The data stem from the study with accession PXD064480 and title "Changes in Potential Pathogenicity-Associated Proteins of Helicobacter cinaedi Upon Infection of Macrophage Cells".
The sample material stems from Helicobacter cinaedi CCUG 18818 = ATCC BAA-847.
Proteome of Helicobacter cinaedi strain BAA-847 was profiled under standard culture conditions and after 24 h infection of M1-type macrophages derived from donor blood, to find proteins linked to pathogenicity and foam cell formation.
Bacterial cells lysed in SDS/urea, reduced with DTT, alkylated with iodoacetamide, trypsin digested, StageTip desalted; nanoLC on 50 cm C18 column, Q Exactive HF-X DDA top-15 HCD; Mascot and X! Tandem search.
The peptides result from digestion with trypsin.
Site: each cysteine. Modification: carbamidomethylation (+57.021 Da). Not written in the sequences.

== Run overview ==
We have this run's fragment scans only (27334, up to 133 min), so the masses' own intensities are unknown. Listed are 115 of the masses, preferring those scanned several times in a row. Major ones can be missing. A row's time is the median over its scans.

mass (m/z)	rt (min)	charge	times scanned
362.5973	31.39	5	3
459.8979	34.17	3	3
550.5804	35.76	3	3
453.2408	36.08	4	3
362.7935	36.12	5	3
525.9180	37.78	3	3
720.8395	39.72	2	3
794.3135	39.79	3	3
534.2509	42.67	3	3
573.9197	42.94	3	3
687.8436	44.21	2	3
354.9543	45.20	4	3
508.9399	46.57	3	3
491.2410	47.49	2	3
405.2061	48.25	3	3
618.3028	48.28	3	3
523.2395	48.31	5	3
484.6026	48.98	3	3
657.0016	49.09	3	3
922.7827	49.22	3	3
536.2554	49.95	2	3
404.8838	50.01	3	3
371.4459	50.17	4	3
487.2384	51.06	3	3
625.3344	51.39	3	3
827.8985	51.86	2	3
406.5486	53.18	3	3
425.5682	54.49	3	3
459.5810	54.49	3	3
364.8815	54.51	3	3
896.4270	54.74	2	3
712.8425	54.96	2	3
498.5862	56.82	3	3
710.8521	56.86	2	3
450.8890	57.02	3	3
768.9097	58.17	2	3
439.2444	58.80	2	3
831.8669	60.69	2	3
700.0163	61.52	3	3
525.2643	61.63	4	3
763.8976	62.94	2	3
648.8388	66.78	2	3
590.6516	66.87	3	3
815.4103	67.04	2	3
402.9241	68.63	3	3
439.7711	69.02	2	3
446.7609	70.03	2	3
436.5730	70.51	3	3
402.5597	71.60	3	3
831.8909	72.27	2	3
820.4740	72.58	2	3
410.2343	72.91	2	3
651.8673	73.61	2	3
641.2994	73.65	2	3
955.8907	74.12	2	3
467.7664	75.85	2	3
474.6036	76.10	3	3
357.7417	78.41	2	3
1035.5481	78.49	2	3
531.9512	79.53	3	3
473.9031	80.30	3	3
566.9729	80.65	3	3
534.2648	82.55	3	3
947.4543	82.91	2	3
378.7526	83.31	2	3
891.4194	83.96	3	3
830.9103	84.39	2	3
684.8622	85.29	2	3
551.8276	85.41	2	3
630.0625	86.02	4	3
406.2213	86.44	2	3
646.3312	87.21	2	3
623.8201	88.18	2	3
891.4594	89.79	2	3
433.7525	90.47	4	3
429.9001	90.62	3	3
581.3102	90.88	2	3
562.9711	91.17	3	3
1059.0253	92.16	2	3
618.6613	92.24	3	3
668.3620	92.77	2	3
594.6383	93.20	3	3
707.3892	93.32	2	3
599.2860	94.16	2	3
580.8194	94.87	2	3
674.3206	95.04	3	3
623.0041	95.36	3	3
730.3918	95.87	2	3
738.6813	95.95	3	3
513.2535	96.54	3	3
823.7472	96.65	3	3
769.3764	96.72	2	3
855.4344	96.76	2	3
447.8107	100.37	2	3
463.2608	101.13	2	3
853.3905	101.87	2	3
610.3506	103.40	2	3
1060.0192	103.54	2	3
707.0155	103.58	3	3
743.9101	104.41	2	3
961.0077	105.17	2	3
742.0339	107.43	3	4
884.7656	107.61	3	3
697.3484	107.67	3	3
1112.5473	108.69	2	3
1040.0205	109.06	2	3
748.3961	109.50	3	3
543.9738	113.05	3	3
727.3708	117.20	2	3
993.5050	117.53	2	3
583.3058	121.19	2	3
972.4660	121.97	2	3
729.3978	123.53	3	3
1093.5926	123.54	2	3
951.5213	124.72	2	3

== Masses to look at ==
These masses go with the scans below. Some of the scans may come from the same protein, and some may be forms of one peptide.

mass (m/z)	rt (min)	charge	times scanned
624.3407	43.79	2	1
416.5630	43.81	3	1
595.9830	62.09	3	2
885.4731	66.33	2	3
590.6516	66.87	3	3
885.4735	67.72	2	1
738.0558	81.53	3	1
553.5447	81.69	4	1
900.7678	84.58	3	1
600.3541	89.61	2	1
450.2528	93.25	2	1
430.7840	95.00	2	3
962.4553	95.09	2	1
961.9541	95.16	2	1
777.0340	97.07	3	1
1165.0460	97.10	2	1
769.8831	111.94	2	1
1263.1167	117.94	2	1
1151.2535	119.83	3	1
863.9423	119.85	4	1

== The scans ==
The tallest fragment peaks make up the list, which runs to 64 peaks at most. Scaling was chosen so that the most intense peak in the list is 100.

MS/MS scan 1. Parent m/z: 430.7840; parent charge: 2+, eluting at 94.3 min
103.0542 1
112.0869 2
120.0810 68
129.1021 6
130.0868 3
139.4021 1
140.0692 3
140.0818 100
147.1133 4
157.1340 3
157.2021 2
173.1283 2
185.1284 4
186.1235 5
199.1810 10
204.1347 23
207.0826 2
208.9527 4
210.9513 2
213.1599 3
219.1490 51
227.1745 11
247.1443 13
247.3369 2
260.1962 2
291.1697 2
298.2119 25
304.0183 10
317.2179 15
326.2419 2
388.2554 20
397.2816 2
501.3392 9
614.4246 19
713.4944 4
Leading candidate: FVIIAIGK
Match probability: 99%
Protein: Pyridine nucleotide-disulfide oxidoreductase (trxB_2, A0AAI8ML46)
Peak assignments:
147.1133  y1
204.1347  y2
317.2179  y3
388.2554  y4
501.3392  y5
614.4246  y6
713.4944  y7
247.1443  b2
129.1021  y1-18
130.0868  y1-17
186.1235  y2-18
219.1490  a2
157.1340  internal IA-28
185.1284  internal IA
199.1810  internal II-28
213.1599  internal VI
227.1745  internal II
298.2119  internal IIA
326.2419  internal VII
397.2816  internal VIIA
120.0810  immonium F

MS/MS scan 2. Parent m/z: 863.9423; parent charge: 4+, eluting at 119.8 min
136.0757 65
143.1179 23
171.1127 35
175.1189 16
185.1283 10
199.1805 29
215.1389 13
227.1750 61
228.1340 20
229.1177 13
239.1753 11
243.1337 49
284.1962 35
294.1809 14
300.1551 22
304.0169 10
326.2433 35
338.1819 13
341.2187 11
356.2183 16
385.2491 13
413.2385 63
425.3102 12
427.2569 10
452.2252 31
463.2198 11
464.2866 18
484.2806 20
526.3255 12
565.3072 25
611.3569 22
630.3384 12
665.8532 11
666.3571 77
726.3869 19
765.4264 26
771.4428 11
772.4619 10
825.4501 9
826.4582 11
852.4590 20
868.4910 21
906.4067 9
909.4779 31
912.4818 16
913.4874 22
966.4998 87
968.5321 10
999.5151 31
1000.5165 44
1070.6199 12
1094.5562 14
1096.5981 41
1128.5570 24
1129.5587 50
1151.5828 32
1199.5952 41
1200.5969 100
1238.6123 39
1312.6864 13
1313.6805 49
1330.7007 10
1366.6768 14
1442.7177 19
Leading candidate: ILVVGGGNSAVEYAIDLAQNTQSGQGGSVTLNYR selected as M+1
Match probability: 95%
Protein: Pyridine nucleotide-disulfide oxidoreductase (trxB_2, A0AAI8ML46)
Peak assignments:
175.1189  y1
338.1819  y2
452.2252  y3
565.3072  y4
666.3571  y5
765.4264  y6
852.4590  y7
909.4779  y8
966.4998  y9
1094.5562  y10
1151.5828  y11
1238.6123  y12
1366.6768  y13
227.1750  b2
326.2433  b3
425.3102  b4
868.4910  b10
1096.5981  b12
1330.7007  b14
1312.6864  b14-18
1313.6805  b14-17
199.1805  a2
143.1179  internal AV-28
171.1127  internal AV
185.1283  internal AI
215.1389  internal TL
228.1340  internal LN
229.1177  internal VE
300.1551  internal AVE
413.2385  internal AIDL
463.2198  internal AVEY
136.0757  immonium Y

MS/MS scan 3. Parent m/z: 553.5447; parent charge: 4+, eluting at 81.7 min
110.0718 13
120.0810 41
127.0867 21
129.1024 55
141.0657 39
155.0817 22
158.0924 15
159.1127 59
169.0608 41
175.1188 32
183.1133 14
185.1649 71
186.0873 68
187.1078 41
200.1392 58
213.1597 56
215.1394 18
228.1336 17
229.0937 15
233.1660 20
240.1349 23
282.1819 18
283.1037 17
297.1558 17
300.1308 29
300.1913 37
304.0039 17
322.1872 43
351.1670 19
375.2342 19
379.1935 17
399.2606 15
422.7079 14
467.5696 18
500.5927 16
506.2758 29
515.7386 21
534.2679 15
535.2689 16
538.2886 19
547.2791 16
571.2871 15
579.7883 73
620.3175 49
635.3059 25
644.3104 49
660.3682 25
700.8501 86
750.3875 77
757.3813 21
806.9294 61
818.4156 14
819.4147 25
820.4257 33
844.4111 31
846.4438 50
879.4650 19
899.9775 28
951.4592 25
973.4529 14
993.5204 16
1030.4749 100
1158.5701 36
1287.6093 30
Leading candidate: ANNLSVLVLEKGESHNMSIR
Match probability: 99%
Protein: Pyridine nucleotide-disulfide oxidoreductase (trxB_2, A0AAI8ML46)
Peak assignments:
175.1188  y1
375.2342  y3
506.2758  y4
620.3175  y5
757.3813  y6
379.1935  y6^2+
844.4111  y7
422.7079  y7^2+
973.4529  y8
1030.4749  y9
515.7386  y9^2+
1158.5701  y10
579.7883  y10^2+
1287.6093  y11
644.3104  y11^2+
700.8501  y12^2+
467.5696  y12^3+
750.3875  y13^2+
500.5927  y13^3+
806.9294  y14^2+
538.2886  y14^3+
899.9775  y16^2+
186.0873  b2
300.1308  b3
635.3059  y11-18^2+
169.0608  b2-17
283.1037  b3-17
158.0924  a2
159.1127  internal SV-28
185.1649  internal VL-28
187.1078  internal SV
200.1392  internal NL-28
213.1597  internal VL
228.1336  internal NL
229.0937  internal NN
282.1819  internal LSV-18
300.1913  internal LSV
399.2606  internal SVLV
110.0718  immonium H

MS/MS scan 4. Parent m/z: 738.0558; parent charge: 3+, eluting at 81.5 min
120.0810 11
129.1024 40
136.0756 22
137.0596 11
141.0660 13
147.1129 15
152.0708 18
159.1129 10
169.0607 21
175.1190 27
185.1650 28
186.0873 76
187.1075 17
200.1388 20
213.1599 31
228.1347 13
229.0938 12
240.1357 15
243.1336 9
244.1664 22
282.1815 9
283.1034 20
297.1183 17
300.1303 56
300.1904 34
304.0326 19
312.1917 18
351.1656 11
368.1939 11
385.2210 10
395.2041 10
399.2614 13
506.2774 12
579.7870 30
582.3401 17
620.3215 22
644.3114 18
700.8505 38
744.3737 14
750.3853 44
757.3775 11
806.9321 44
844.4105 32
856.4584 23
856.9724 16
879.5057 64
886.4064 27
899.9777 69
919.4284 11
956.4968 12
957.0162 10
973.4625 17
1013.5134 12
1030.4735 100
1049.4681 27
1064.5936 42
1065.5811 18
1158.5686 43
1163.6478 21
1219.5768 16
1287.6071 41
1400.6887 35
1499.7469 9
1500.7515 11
Leading candidate: ANNLSVLVLEKGESHNMSIR selected as M+1
Match probability: 99%
Protein: Pyridine nucleotide-disulfide oxidoreductase (trxB_2, A0AAI8ML46)
Peak assignments:
175.1190  y1
506.2774  y4
620.3215  y5
757.3775  y6
844.4105  y7
1030.4735  y9
1158.5686  y10
579.7870  y10^2+
1287.6071  y11
644.3114  y11^2+
1400.6887  y12
700.8505  y12^2+
750.3853  y13^2+
806.9321  y14^2+
856.4584  y15^2+
899.9777  y16^2+
186.0873  b2
300.1303  b3
169.0607  b2-17
283.1034  b3-17
395.2041  b4-18
582.3401  b11-18^2+
159.1129  internal SV-28
185.1650  internal VL-28
187.1075  internal SV
200.1388  internal NL-28
213.1599  internal VL
228.1347  internal NL
229.0938  internal NN
243.1336  internal LE
282.1815  internal LSV-18
300.1904  internal LSV
399.2614  internal SVLV

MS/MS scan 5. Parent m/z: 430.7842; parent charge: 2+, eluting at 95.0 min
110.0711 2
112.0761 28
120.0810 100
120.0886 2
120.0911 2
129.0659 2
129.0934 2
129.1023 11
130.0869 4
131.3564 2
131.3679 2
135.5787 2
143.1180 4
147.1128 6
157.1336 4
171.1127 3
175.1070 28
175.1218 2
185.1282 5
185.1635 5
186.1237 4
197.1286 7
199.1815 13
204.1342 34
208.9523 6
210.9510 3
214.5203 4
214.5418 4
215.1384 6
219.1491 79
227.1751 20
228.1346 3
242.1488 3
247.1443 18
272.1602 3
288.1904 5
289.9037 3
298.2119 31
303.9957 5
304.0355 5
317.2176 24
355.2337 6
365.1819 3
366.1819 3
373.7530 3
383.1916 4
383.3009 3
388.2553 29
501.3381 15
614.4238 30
The same precursor as scan 1. Shared peaks include that scan's b2, y1, y2, y3, y4, y5 and y6.
Leading candidate: FVIIAIGK
Match probability: 99%
Protein: Pyridine nucleotide-disulfide oxidoreductase (trxB_2, A0AAI8ML46)
Peak assignments:
147.1128  y1
204.1342  y2
317.2176  y3
388.2553  y4
501.3381  y5
614.4238  y6
247.1443  b2
129.1023  y1-18
130.0869  y1-17
186.1237  y2-18
219.1491  a2
143.1180  internal IG-28
157.1336  internal IA-28
171.1127  internal IG
185.1282  internal IA
199.1815  internal II-28
227.1751  internal II
242.1488  internal AIG
298.2119  internal IIA
355.2337  internal IAIG
120.0810  immonium F

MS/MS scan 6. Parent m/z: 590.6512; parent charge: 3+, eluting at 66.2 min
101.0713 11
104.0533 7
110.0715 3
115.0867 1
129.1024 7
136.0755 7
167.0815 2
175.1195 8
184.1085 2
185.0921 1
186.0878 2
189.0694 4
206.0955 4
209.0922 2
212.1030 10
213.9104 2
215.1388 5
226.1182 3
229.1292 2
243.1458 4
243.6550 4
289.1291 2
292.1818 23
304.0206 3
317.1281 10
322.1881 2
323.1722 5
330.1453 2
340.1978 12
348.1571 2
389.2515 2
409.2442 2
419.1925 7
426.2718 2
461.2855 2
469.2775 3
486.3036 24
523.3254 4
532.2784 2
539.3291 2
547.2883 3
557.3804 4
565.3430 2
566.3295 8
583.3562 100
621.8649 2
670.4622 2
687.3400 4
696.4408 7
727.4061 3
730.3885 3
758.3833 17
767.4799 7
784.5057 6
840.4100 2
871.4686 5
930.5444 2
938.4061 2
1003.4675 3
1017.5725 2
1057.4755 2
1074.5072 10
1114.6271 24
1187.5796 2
Leading candidate: MGQPNKPSYAIPPTIR
Match probability: 99%
Protein: Pyridine nucleotide-disulfide oxidoreductase (trxB_2, A0AAI8ML46)
Peak assignments:
175.1195  y1
389.2515  y3
486.3036  y4
243.6550  y4^2+
583.3562  y5
292.1818  y5^2+
696.4408  y6
767.4799  y7
930.5444  y8
1017.5725  y9
1114.6271  y10
621.8649  y11^2+
727.4061  y13^2+
189.0694  b2
317.1281  b3
840.4100  b8
1003.4675  b9
1074.5072  b10
1187.5796  b11
469.2775  y4-17
565.3430  y5-18
566.3295  y5-17
1057.4755  b10-17
167.0815  internal PS-18
184.1085  internal PN-28
185.0921  internal PS
186.0878  internal GQ
212.1030  internal PN
215.1388  internal TI
226.1182  internal QP
243.1458  internal NK
330.1453  internal PSY-18
340.1978  internal PNK
348.1571  internal PSY
409.2442  internal IPPT
419.1925  internal PSYA
532.2784  internal PSYAI
101.0713  immonium Q
104.0533  immonium M
136.0755  immonium Y

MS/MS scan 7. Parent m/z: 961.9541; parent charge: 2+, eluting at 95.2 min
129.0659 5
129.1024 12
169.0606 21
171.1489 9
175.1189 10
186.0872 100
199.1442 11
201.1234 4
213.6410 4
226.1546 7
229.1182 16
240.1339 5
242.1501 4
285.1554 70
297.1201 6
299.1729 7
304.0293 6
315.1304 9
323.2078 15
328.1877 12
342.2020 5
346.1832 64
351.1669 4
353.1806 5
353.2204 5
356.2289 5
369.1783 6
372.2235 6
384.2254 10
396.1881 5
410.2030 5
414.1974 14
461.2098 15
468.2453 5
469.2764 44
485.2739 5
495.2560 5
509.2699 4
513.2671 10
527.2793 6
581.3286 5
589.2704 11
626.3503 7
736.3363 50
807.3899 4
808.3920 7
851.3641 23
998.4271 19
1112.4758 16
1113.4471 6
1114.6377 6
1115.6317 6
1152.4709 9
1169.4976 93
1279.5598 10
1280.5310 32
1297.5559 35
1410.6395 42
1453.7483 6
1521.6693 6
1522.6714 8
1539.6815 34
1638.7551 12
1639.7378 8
Leading candidate: GQVVELQGNFDFQDGNR
Match probability: 99%
Protein: Pyridine nucleotide-disulfide oxidoreductase (trxB_2, A0AAI8ML46)
Peak assignments:
175.1189  y1
346.1832  y3
461.2098  y4
589.2704  y5
736.3363  y6
851.3641  y7
998.4271  y8
1112.4758  y9
1169.4976  y10
1297.5559  y11
1410.6395  y12
1539.6815  y13
1638.7551  y14
186.0872  b2
285.1554  b3
384.2254  b4
513.2671  b5
626.3503  b6
1152.4709  y10-17
1280.5310  y11-17
1521.6693  y13-18
169.0606  b2-17
495.2560  b5-18
356.2289  a4
485.2739  a5
171.1489  internal VV-28
199.1442  internal VV
201.1234  internal VE-28
229.1182  internal VE
242.1501  internal LQ
299.1729  internal LQG
328.1877  internal VVE
342.2020  internal VEL
1522.6714  y13-18 isotope

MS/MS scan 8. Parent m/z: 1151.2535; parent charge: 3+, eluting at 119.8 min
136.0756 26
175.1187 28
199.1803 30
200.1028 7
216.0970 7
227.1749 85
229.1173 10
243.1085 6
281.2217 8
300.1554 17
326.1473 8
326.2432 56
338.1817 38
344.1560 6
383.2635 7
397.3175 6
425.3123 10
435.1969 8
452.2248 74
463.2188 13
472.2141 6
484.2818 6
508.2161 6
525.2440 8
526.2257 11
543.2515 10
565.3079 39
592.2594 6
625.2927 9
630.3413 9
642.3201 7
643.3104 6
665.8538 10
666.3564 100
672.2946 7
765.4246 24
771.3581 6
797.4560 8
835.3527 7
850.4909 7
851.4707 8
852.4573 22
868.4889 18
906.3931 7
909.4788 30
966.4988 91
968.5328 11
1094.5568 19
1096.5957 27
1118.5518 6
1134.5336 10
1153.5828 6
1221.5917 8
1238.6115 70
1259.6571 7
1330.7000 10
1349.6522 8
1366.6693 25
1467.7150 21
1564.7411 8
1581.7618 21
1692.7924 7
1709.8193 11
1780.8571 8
Leading candidate: ILVVGGGNSAVEYAIDLAQNTQSGQGGSVTLNYR
Match probability: 99%
Protein: Pyridine nucleotide-disulfide oxidoreductase (trxB_2, A0AAI8ML46)
Peak assignments:
175.1187  y1
338.1817  y2
452.2248  y3
565.3079  y4
666.3564  y5
765.4246  y6
852.4573  y7
909.4788  y8
966.4988  y9
1094.5568  y10
1238.6115  y12
1366.6693  y13
1467.7150  y14
1581.7618  y15
1709.8193  y16
1780.8571  y17
227.1749  b2
326.2432  b3
425.3123  b4
797.4560  b9
868.4889  b10
1096.5957  b12
1259.6571  b13
1330.7000  b14
435.1969  y3-17
1221.5917  y12-17
1349.6522  y13-17
1564.7411  y15-17
1692.7924  y16-17
199.1803  a2
397.3175  a4
200.1028  internal AQ
216.0970  internal NT
229.1173  internal VE
243.1085  internal QN
300.1554  internal AVE
326.1473  internal QNT-18
344.1560  internal QNT
463.2188  internal AVEY
472.2141  internal QNTQ
136.0756  immonium Y

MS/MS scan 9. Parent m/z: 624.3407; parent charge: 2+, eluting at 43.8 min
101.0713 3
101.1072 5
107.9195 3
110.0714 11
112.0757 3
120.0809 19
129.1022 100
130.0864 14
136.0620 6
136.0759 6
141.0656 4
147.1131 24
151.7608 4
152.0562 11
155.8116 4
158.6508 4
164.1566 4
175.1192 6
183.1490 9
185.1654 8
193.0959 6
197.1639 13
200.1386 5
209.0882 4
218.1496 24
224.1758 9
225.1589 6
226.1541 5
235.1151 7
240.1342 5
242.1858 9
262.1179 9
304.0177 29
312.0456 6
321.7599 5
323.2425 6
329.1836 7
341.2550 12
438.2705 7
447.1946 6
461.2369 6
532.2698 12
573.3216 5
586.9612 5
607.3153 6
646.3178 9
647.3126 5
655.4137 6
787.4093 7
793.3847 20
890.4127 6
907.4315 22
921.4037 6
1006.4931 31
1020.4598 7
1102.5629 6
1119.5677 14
Leading candidate: KLVNFNANEAK
Match probability: 99%
Protein: Pyridine nucleotide-disulfide oxidoreductase (trxB_2, A0AAI8ML46)
Peak assignments:
147.1131  y1
218.1496  y2
461.2369  y4
532.2698  y5
646.3178  y6
793.3847  y7
907.4315  y8
1006.4931  y9
1119.5677  y10
242.1858  b2
341.2550  b3
129.1022  y1-18
130.0864  y1-17
200.1386  y2-18
329.1836  y3-18
890.4127  y8-17
1102.5629  y10-17
224.1758  b2-18
225.1589  b2-17
323.2425  b3-18
438.2705  b4-17
101.1072  a1
262.1179  internal NF
120.0809  immonium F

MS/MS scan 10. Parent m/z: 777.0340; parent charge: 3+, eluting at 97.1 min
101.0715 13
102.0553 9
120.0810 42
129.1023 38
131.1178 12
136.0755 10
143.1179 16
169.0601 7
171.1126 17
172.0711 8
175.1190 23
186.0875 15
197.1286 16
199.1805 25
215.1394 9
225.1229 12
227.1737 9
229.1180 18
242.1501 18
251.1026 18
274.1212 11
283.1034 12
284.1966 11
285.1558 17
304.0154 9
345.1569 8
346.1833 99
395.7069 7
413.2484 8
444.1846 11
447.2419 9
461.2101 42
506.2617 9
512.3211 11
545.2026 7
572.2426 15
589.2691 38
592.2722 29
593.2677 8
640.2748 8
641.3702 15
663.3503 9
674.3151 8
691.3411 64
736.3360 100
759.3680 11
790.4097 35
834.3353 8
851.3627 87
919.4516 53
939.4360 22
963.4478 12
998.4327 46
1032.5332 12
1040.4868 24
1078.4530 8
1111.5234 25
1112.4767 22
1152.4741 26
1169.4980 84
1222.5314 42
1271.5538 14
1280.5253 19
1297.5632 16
Relative to scan 7, the neutral mass is about 406.19 Da heavier. Shared peaks include scan 7's y4, y5, y6, y7, y8, y9, y10 and y11. Moved by the same mass: scan 7's b2 to 592.2722 (b5 here), b3 to 691.3411 (b6 here), b4 to 790.4097 (b7 here), b5 to 919.4516 (b8 here), b6 to 1032.5332 (b9 here).
Leading candidate: DYKGQVVELQGNFDFQDGNR
Match probability: 99%
Protein: Pyridine nucleotide-disulfide oxidoreductase (trxB_2, A0AAI8ML46)
Peak assignments:
175.1190  y1
346.1833  y3
461.2101  y4
589.2691  y5
736.3360  y6
851.3627  y7
998.4327  y8
1112.4767  y9
1169.4980  y10
1297.5632  y11
592.2722  b5
691.3411  b6
790.4097  b7
395.7069  b7^2+
919.4516  b8
1032.5332  b9
444.1846  y4-17
572.2426  y5-17
834.3353  y7-17
1152.4741  y10-17
1280.5253  y11-17
640.2748  y11-18^2+
674.3151  b6-17
251.1026  a2
663.3503  a6
172.0711  internal GN
186.0875  internal GQ
229.1180  internal VE
242.1501  internal LQ
285.1558  internal GQV
413.2484  internal KGQV
101.0715  immonium Q
102.0553  immonium E
120.0810  immonium F
136.0755  immonium Y
Likely interfering peptide: AVLCATYPTMNWK/2 at m/z 777.88, with b2 171.1126, b3 284.1966, y7 939.4360, y8 1040.4868, y9 1111.5234, y10 1271.5538

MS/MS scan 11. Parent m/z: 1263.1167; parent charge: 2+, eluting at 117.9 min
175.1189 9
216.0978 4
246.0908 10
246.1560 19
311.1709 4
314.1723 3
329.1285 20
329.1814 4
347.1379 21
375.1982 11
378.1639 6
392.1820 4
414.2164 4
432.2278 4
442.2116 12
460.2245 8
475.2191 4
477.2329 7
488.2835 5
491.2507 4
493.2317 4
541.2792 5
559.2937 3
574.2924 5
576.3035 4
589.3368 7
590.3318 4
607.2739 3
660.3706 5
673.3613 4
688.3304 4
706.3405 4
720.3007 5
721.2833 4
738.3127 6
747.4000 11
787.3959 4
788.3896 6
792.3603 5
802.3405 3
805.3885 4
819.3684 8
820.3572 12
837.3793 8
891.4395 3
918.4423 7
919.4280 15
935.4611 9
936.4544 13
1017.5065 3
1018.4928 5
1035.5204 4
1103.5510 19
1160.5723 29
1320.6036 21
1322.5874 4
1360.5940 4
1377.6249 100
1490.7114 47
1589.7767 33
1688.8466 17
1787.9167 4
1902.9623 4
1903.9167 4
Leading candidate: MNTIYDVVVIGCGPAGMSATIEAR
Match probability: 99%
Protein: Pyridine nucleotide-disulfide oxidoreductase (trxB_2, A0AAI8ML46)
Peak assignments:
175.1189  y1
246.1560  y2
375.1982  y3
488.2835  y4
660.3706  y6
747.4000  y7
935.4611  y9
1103.5510  y11
1160.5723  y12
1320.6036  y13
1377.6249  y14
1490.7114  y15
1589.7767  y16
1688.8466  y17
1787.9167  y18
246.0908  b2
347.1379  b3
460.2245  b4
738.3127  b6
837.3793  b7
936.4544  b8
1035.5204  b9
1360.5940  y14-17
329.1285  b3-18
442.2116  b4-18
720.3007  b6-18
721.2833  b6-17
819.3684  b7-18
820.3572  b7-17
918.4423  b8-18
919.4280  b8-17
1017.5065  b9-18
1018.4928  b9-17
432.2278  a4
216.0978  internal NT
311.1709  internal NTI-18
314.1723  internal DVV
329.1814  internal NTI
378.1639  internal YDV
392.1820  internal IYD
477.2329  internal YDVV
491.2507  internal IYDV
493.2317  internal TIYD

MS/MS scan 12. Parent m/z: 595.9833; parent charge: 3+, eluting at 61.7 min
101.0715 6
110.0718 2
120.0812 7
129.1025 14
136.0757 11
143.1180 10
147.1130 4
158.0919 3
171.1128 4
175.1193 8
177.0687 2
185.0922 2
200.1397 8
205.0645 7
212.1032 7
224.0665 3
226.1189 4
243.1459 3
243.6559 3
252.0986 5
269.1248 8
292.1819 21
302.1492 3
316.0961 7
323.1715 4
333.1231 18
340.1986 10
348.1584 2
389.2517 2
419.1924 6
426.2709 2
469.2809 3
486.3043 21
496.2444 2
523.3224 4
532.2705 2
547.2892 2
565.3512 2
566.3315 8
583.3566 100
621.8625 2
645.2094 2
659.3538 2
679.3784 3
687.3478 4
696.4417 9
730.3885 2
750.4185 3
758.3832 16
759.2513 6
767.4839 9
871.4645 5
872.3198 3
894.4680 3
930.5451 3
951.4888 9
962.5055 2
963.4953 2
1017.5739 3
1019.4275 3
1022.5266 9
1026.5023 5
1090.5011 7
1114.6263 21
Against scan 6, this peptide measures about 16.00 Da heavier. Recurring here: scan 6's y5, y5^2+, y6, y7, y8, y9, y10 and y11^2+. Shifted by that mass: scan 6's b2 to 205.0645, b3 to 333.1231, b10 to 1090.5011.
Leading candidate: M(+15.99)GQPNKPSYAIPPTIR
Match probability: 99%
Protein: Pyridine nucleotide-disulfide oxidoreductase (trxB_2, A0AAI8ML46)
Peak assignments:
175.1193  y1
389.2517  y3
486.3043  y4
243.6559  y4^2+
583.3566  y5
292.1819  y5^2+
696.4417  y6
767.4839  y7
930.5451  y8
1017.5739  y9
1114.6263  y10
621.8625  y11^2+
205.0645  b2
333.1231  b3
1090.5011  b10
158.0919  y1-17
469.2809  y4-17
565.3512  y5-18
566.3315  y5-17
269.1248  b3-64
316.0961  b3-17
1026.5023  b10-64
177.0687  a2
185.0922  internal PS
212.1032  internal PN
226.1189  internal QP
243.1459  internal NK
340.1986  internal PNK
348.1584  internal PSY
419.1924  internal PSYA
687.3478  internal PNKPSY
101.0715  immonium Q
136.0757  immonium Y
Likely interfering peptide: GIAGGSAIYVER/2 at m/z 596.82, with b2 171.1128, y5 679.3784, y6 750.4185, y8 894.4680, y9 951.4888, y10 1022.5266

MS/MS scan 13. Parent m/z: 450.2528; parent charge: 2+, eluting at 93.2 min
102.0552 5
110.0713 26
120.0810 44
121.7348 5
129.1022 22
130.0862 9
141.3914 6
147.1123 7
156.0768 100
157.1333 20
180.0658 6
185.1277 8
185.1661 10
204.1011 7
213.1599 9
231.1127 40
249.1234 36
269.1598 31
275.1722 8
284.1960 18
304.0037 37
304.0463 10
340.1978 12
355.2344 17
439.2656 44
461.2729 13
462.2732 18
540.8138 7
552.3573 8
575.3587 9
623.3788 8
Leading candidate: KFYKEGK
Match probability: 40%
Protein: Pyridine nucleotide-disulfide oxidoreductase (trxB_2, A0AAI8ML46), if the peptide is right
Peak assignments:
147.1123  y1
461.2729  y4
129.1022  y1-18
130.0862  y1-17
102.0552  immonium E
120.0810  immonium F

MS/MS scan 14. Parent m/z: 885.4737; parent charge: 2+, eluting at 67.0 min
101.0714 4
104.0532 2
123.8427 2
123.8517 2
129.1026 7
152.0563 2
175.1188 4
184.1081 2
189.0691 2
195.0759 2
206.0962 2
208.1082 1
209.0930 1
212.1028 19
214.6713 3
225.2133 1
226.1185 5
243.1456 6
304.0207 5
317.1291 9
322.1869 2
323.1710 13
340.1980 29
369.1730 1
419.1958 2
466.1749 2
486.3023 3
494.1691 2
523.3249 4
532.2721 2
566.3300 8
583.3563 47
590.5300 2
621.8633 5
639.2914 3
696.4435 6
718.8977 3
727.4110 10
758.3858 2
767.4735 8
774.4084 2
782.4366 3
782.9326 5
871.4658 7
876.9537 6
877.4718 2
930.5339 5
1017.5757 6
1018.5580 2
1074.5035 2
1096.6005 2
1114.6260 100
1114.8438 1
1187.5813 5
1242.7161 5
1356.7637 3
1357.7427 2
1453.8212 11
The same neutral mass as scan 6, at another charge. Recurring here: that scan's y5, y6, y7, y8, y9, y10, y11^2+ and y13^2+.
Leading candidate: MGQPNKPSYAIPPTIR
Match probability: 99%
Protein: Pyridine nucleotide-disulfide oxidoreductase (trxB_2, A0AAI8ML46)
Peak assignments:
175.1188  y1
486.3023  y4
583.3563  y5
696.4435  y6
767.4735  y7
930.5339  y8
1017.5757  y9
1114.6260  y10
1242.7161  y11
621.8633  y11^2+
1356.7637  y12
1453.8212  y13
727.4110  y13^2+
189.0691  b2
317.1291  b3
1074.5035  b10
1187.5813  b11
566.3300  y5-17
718.8977  y13-17^2+
782.4366  y14-18^2+
782.9326  y14-17^2+
639.2914  b6-17
876.9537  p-17^2+
184.1081  internal PN-28
212.1028  internal PN
226.1185  internal QP
243.1456  internal NK
340.1980  internal PNK
532.2721  internal PSYAI
101.0714  immonium Q
104.0532  immonium M

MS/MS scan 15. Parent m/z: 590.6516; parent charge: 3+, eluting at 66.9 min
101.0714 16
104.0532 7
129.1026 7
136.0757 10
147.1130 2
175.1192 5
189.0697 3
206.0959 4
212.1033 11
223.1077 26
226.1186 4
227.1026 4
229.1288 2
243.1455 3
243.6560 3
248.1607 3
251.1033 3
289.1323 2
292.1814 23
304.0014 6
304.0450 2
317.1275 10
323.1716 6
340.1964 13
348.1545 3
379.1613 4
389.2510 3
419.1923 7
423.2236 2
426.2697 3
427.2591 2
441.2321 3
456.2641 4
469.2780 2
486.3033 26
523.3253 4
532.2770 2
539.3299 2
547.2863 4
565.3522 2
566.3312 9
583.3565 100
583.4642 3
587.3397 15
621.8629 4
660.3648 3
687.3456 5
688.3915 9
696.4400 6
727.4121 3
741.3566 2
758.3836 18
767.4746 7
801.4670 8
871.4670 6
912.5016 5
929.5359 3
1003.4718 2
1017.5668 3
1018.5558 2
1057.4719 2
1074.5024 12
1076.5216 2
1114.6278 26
Same neutral mass as scan 14, at another charge and at about the same time. Shared peaks include that scan's y4, y5, y6, y7, y9, y10, y11^2+ and y13^2+.
Leading candidate: MGQPNKPSYAIPPTIR
Match probability: 99%
Protein: Pyridine nucleotide-disulfide oxidoreductase (trxB_2, A0AAI8ML46)
Peak assignments:
175.1192  y1
389.2510  y3
486.3033  y4
243.6560  y4^2+
583.3565  y5
292.1814  y5^2+
696.4400  y6
767.4746  y7
1017.5668  y9
1114.6278  y10
621.8629  y11^2+
727.4121  y13^2+
189.0697  b2
317.1275  b3
1003.4718  b9
1074.5024  b10
469.2780  y4-17
566.3312  y5-17
1057.4719  b10-17
289.1323  a3
212.1033  internal PN
223.1077  internal SY-28
226.1186  internal QP
243.1455  internal NK
251.1033  internal SY
340.1964  internal PNK
348.1545  internal PSY
419.1923  internal PSYA
532.2770  internal PSYAI
687.3456  internal PNKPSY
101.0714  immonium Q
104.0532  immonium M
136.0757  immonium Y

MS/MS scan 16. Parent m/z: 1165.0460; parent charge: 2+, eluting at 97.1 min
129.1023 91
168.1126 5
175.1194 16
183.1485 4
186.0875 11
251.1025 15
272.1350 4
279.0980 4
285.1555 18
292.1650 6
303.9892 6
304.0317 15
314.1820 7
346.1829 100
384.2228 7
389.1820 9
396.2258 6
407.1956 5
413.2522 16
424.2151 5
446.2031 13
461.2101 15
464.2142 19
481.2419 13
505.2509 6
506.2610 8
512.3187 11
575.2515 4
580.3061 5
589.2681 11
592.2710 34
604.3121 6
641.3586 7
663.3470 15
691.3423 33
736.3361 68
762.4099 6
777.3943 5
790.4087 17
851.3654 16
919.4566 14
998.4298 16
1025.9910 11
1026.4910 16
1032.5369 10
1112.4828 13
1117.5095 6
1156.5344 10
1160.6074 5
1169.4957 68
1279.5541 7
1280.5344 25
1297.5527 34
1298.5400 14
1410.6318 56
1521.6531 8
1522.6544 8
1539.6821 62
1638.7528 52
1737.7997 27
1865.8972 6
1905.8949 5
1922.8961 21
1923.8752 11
Same neutral mass as scan 10, in a different charge state and at about the same time. The peaks in common include that scan's y4, y5, y6, y7, y8, y9, y10 and y11.
Leading candidate: DYKGQVVELQGNFDFQDGNR
Match probability: 99%
Protein: Pyridine nucleotide-disulfide oxidoreductase (trxB_2, A0AAI8ML46)
Peak assignments:
175.1194  y1
346.1829  y3
461.2101  y4
589.2681  y5
736.3361  y6
851.3654  y7
998.4298  y8
1112.4828  y9
1169.4957  y10
1297.5527  y11
1410.6318  y12
1539.6821  y13
1638.7528  y14
1737.7997  y15
1865.8972  y16
1922.8961  y17
1025.9910  y18^2+
279.0980  b2
407.1956  b3
464.2142  b4
592.2710  b5
691.3423  b6
790.4087  b7
919.4566  b8
1032.5369  b9
1160.6074  b10
272.1350  y2-17
1279.5541  y11-18
1280.5344  y11-17
1521.6531  y13-18
1522.6544  y13-17
389.1820  b3-18
446.2031  b4-18
575.2515  b5-17
251.1025  a2
663.3470  a6
762.4099  a7
1156.5344  p-17^2+
186.0875  internal GQ
285.1555  internal GQV
292.1650  internal YK
314.1820  internal KGQ
384.2228  internal GQVV
413.2522  internal KGQV
1026.4910  y18^2+ isotope

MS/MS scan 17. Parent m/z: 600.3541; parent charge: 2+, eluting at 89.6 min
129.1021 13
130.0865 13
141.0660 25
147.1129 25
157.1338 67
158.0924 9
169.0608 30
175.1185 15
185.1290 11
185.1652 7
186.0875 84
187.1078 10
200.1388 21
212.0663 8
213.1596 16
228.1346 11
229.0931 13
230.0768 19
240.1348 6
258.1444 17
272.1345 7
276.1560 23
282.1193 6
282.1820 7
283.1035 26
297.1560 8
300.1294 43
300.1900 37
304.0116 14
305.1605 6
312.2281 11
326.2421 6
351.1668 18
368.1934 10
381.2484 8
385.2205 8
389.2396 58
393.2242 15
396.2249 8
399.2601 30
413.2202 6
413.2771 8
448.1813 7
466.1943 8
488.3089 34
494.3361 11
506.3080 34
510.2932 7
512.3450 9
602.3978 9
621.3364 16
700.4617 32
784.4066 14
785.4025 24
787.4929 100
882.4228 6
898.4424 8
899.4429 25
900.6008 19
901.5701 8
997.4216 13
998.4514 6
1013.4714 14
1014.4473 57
Compared with scan 3, the neutral mass is about 1011.46 Da lighter. Recurring here: scan 3's b2 and b3. Shifted by that mass: that scan's y10 to 147.1129 (y1 here), y11 to 276.1560 (y2 here).
Leading candidate: ANNLSVLVLEK
Match probability: 99%
Protein: Pyridine nucleotide-disulfide oxidoreductase (trxB_2, A0AAI8ML46)
Peak assignments:
147.1129  y1
276.1560  y2
389.2396  y3
488.3089  y4
700.4617  y6
787.4929  y7
186.0875  b2
300.1294  b3
129.1021  y1-18
130.0865  y1-17
258.1444  y2-18
169.0608  b2-17
282.1193  b3-18
283.1035  b3-17
158.0924  a2
272.1345  a3
185.1652  internal VL-28
187.1078  internal SV
200.1388  internal NL-28
213.1596  internal VL
228.1346  internal NL
229.0931  internal NN
282.1820  internal LSV-18
300.1900  internal LSV
312.2281  internal VLV
326.2421  internal LVL
399.2601  internal SVLV
413.2771  internal LSVL

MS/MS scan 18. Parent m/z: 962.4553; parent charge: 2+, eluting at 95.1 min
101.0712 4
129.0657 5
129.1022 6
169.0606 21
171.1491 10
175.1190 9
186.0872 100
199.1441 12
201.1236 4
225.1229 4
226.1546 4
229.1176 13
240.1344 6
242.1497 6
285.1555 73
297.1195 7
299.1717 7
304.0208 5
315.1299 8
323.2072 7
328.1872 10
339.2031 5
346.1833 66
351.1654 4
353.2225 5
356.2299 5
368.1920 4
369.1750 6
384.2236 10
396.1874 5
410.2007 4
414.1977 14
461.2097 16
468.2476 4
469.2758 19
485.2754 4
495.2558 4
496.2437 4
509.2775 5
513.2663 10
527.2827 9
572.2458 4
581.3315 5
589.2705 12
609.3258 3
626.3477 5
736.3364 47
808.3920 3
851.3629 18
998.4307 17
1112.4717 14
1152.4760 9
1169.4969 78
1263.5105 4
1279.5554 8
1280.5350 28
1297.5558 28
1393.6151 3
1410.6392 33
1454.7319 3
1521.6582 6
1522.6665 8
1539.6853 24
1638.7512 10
Leading candidate: GQVVELQGNFDFQDGNR selected as M+1
Match probability: 99%
Protein: Pyridine nucleotide-disulfide oxidoreductase (trxB_2, A0AAI8ML46)
Peak assignments:
175.1190  y1
346.1833  y3
461.2097  y4
589.2705  y5
736.3364  y6
851.3629  y7
998.4307  y8
1112.4717  y9
1169.4969  y10
1297.5558  y11
1410.6392  y12
1539.6853  y13
1638.7512  y14
186.0872  b2
285.1555  b3
384.2236  b4
513.2663  b5
626.3477  b6
572.2458  y5-17
1152.4760  y10-17
1279.5554  y11-18
1280.5350  y11-17
1393.6151  y12-17
1521.6582  y13-18
1522.6665  y13-17
169.0606  b2-17
495.2558  b5-18
496.2437  b5-17
609.3258  b6-17
356.2299  a4
485.2754  a5
171.1491  internal VV-28
199.1441  internal VV
201.1236  internal VE-28
229.1176  internal VE
242.1497  internal LQ
299.1717  internal LQG
328.1872  internal VVE
101.0712  immonium Q

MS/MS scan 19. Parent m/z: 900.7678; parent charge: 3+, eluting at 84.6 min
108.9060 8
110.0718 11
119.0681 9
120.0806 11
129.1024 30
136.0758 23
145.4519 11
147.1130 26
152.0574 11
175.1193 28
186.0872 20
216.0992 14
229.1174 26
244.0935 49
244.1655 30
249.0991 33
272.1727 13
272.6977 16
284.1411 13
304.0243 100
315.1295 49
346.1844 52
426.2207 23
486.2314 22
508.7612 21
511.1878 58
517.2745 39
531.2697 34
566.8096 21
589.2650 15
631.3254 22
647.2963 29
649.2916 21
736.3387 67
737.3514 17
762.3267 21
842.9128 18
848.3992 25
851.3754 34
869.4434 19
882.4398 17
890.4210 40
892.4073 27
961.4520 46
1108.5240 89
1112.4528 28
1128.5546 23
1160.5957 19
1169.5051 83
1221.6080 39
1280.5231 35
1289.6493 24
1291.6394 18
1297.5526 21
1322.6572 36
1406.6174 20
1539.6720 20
Leading candidate: VDRDYKGQVVELQGNFDFQDGNR selected as M+1
Match probability: 99%
Protein: Pyridine nucleotide-disulfide oxidoreductase (trxB_2, A0AAI8ML46)
Peak assignments:
175.1193  y1
346.1844  y3
589.2650  y5
736.3387  y6
851.3754  y7
1169.5051  y10
1297.5526  y11
1539.6720  y13
486.2314  b4
649.2916  b5
531.2697  b9^2+
1160.5957  b10
1289.6493  b11
1280.5231  y11-17
842.9128  b15-17^2+
120.0806  immonium F
136.0758  immonium Y

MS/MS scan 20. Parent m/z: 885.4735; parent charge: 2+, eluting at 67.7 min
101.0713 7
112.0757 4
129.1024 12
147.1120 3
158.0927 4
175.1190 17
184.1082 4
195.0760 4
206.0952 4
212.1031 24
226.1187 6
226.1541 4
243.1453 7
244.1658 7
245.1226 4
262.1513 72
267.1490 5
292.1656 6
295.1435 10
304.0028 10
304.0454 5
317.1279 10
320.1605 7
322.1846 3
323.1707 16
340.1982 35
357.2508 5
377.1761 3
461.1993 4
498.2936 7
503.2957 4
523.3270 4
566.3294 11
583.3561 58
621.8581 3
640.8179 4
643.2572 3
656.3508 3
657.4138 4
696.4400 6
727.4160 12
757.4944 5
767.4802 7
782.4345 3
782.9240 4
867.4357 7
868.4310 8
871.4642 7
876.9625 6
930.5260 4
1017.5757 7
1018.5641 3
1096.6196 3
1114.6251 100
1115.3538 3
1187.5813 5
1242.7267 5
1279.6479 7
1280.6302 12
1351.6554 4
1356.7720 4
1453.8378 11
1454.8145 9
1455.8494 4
The same precursor as scan 14. Shared peaks include that scan's y8, y9, y10, y11, y11^2+, y12, y13 and y13^2+.
Leading candidate: MGQPNKPSYAIPPTIR
Match probability: 99%
Protein: Pyridine nucleotide-disulfide oxidoreductase (trxB_2, A0AAI8ML46)
Peak assignments:
175.1190  y1
583.3561  y5
696.4400  y6
767.4802  y7
930.5260  y8
1017.5757  y9
1114.6251  y10
1242.7267  y11
621.8581  y11^2+
1356.7720  y12
1453.8378  y13
727.4160  y13^2+
317.1279  b3
1187.5813  b11
158.0927  y1-17
566.3294  y5-17
1096.6196  y10-18
782.4345  y14-18^2+
782.9240  y14-17^2+
876.9625  p-17^2+
184.1082  internal PN-28
212.1031  internal PN
226.1187  internal QP
226.1541  internal KP
243.1453  internal NK
340.1982  internal PNK
101.0713  immonium Q

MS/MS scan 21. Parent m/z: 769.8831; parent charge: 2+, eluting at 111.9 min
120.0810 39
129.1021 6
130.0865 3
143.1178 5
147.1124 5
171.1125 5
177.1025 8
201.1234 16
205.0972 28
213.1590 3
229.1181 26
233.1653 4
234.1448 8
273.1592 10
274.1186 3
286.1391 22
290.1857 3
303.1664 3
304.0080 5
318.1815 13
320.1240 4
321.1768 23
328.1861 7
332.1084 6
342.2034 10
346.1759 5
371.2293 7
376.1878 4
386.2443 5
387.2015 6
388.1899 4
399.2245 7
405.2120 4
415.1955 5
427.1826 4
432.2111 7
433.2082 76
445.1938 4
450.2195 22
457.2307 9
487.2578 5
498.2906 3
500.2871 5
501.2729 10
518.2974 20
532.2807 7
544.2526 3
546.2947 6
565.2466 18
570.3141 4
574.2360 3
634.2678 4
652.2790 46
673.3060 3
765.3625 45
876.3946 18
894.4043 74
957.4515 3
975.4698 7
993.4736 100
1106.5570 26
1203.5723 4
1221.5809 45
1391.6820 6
Leading candidate: FGIDIVELSDESSK
Match probability: 99%
Protein: Pyridine nucleotide-disulfide oxidoreductase (trxB_2, A0AAI8ML46)
Peak assignments:
147.1124  y1
234.1448  y2
321.1768  y3
450.2195  y4
565.2466  y5
652.2790  y6
765.3625  y7
894.4043  y8
993.4736  y9
1106.5570  y10
1221.5809  y11
1391.6820  y13
205.0972  b2
318.1815  b3
433.2082  b4
546.2947  b5
129.1021  y1-18
130.0865  y1-17
303.1664  y3-18
432.2111  y4-18
634.2678  y6-18
876.3946  y8-18
975.4698  y9-18
1203.5723  y11-18
415.1955  b4-18
177.1025  a2
290.1857  a3
405.2120  a4
518.2974  a5
143.1178  internal GI-28
171.1125  internal GI
201.1234  internal LS
213.1590  internal IV
229.1181  internal ID
286.1391  internal GID
328.1861  internal DIV
332.1084  internal SDE
342.2034  internal IDI
399.2245  internal GIDI
445.1938  internal ELSD
457.2307  internal DIVE
120.0810  immonium F

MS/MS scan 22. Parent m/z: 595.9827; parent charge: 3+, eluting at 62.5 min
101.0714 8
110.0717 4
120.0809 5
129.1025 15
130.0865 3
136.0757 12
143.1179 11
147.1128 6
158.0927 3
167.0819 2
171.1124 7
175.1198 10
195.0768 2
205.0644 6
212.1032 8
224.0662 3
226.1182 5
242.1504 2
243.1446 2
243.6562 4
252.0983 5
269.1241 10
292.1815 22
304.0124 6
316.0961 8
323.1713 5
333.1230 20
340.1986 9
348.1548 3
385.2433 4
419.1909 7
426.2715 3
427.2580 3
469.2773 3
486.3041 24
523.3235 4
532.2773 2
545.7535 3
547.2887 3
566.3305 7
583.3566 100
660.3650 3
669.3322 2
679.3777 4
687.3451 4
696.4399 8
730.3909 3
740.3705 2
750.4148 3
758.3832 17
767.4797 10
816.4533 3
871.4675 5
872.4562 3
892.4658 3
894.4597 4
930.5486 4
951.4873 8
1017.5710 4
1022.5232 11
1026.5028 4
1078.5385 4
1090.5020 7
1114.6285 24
The same precursor as scan 12. The peaks in common include scan 12's y4^2+, y5, y5^2+, y6, y7, y8, y9 and y10.
Leading candidate: M(+15.99)GQPNKPSYAIPPTIR
Match probability: 99%
Protein: Pyridine nucleotide-disulfide oxidoreductase (trxB_2, A0AAI8ML46)
Peak assignments:
175.1198  y1
486.3041  y4
243.6562  y4^2+
583.3566  y5
292.1815  y5^2+
696.4399  y6
767.4797  y7
930.5486  y8
1017.5710  y9
1114.6285  y10
205.0644  b2
333.1230  b3
1090.5020  b10
545.7535  b10^2+
158.0927  y1-17
469.2773  y4-17
566.3305  y5-17
269.1241  b3-64
316.0961  b3-17
1026.5028  b10-64
212.1032  internal PN
226.1182  internal QP
243.1446  internal NK
340.1986  internal PNK
348.1548  internal PSY
419.1909  internal PSYA
532.2773  internal PSYAI
687.3451  internal PNKPSY
101.0714  immonium Q
136.0757  immonium Y

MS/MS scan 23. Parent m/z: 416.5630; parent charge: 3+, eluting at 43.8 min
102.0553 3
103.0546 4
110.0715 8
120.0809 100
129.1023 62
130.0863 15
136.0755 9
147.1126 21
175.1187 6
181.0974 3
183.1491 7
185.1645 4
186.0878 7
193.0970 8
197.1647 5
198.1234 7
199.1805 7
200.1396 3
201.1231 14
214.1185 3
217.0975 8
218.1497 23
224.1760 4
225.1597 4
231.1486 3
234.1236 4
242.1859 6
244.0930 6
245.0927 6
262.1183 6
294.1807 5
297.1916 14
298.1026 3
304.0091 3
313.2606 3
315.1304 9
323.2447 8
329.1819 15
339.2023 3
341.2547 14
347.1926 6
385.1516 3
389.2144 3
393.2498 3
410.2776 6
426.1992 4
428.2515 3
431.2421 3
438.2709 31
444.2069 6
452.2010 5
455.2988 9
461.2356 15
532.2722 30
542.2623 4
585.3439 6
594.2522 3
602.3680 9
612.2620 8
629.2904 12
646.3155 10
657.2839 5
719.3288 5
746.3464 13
The same neutral mass as scan 9, in a different charge state and at about the same time. Recurring here: scan 9's b2, b3, y1, y2, y4, y5 and y6.
Leading candidate: KLVNFNANEAK
Match probability: 99%
Protein: Pyridine nucleotide-disulfide oxidoreductase (trxB_2, A0AAI8ML46)
Peak assignments:
147.1126  y1
218.1497  y2
347.1926  y3
461.2356  y4
532.2722  y5
646.3155  y6
242.1859  b2
341.2547  b3
455.2988  b4
602.3680  b5
129.1023  y1-18
130.0863  y1-17
200.1396  y2-18
201.1231  y2-17
329.1819  y3-18
444.2069  y4-17
629.2904  y6-17
224.1760  b2-18
225.1597  b2-17
323.2447  b3-18
438.2709  b4-17
585.3439  b5-17
313.2606  a3
186.0878  internal NA
214.1185  internal VN
234.1236  internal NF-28
244.0930  internal NE
262.1183  internal NF
315.1304  internal ANE
102.0553  immonium E
120.0809  immonium F

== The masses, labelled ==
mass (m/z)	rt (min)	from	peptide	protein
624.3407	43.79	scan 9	KLVNFNANEAK	Pyridine nucleotide-disulfide oxidoreductase (A0AAI8ML46)
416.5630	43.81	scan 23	KLVNFNANEAK	Pyridine nucleotide-disulfide oxidoreductase (A0AAI8ML46)
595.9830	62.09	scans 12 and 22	M(+15.99)GQPNKPSYAIPPTIR	Pyridine nucleotide-disulfide oxidoreductase (A0AAI8ML46)
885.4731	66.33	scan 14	MGQPNKPSYAIPPTIR	Pyridine nucleotide-disulfide oxidoreductase (A0AAI8ML46)
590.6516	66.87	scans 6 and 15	MGQPNKPSYAIPPTIR	Pyridine nucleotide-disulfide oxidoreductase (A0AAI8ML46)
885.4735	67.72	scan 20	MGQPNKPSYAIPPTIR	Pyridine nucleotide-disulfide oxidoreductase (A0AAI8ML46)
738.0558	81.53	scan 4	ANNLSVLVLEKGESHNMSIR selected as M+1	Pyridine nucleotide-disulfide oxidoreductase (A0AAI8ML46)
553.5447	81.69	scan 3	ANNLSVLVLEKGESHNMSIR	Pyridine nucleotide-disulfide oxidoreductase (A0AAI8ML46)
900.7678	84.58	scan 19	VDRDYKGQVVELQGNFDFQDGNR selected as M+1	Pyridine nucleotide-disulfide oxidoreductase (A0AAI8ML46)
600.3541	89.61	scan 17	ANNLSVLVLEK	Pyridine nucleotide-disulfide oxidoreductase (A0AAI8ML46)
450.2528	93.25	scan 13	KFYKEGK (only a guess)	Pyridine nucleotide-disulfide oxidoreductase (A0AAI8ML46), if the peptide is right
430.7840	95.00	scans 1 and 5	FVIIAIGK	Pyridine nucleotide-disulfide oxidoreductase (A0AAI8ML46)
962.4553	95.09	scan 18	GQVVELQGNFDFQDGNR selected as M+1	Pyridine nucleotide-disulfide oxidoreductase (A0AAI8ML46)
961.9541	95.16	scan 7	GQVVELQGNFDFQDGNR	Pyridine nucleotide-disulfide oxidoreductase (A0AAI8ML46)
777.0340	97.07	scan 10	DYKGQVVELQGNFDFQDGNR	Pyridine nucleotide-disulfide oxidoreductase (A0AAI8ML46)
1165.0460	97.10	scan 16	DYKGQVVELQGNFDFQDGNR	Pyridine nucleotide-disulfide oxidoreductase (A0AAI8ML46)
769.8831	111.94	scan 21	FGIDIVELSDESSK	Pyridine nucleotide-disulfide oxidoreductase (A0AAI8ML46)
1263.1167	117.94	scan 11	MNTIYDVVVIGCGPAGMSATIEAR	Pyridine nucleotide-disulfide oxidoreductase (A0AAI8ML46)
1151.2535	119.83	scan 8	ILVVGGGNSAVEYAIDLAQNTQSGQGGSVTLNYR	Pyridine nucleotide-disulfide oxidoreductase (A0AAI8ML46)
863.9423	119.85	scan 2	ILVVGGGNSAVEYAIDLAQNTQSGQGGSVTLNYR selected as M+1	Pyridine nucleotide-disulfide oxidoreductase (A0AAI8ML46)

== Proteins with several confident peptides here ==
- Scans 1, 2, 3, 4, 5, 6, 7, 8, 9, 10, 11, 12, 14, 15, 16, 17, 18, 19, 20, 21, 22 and 23: 11 peptides of Pyridine nucleotide-disulfide oxidoreductase (trxB_2, A0AAI8ML46). These scans cover residues 1-44, 53-75, 121-155, 160-193 and 221-234 of its 325 residues. Scan 13 may belong here too.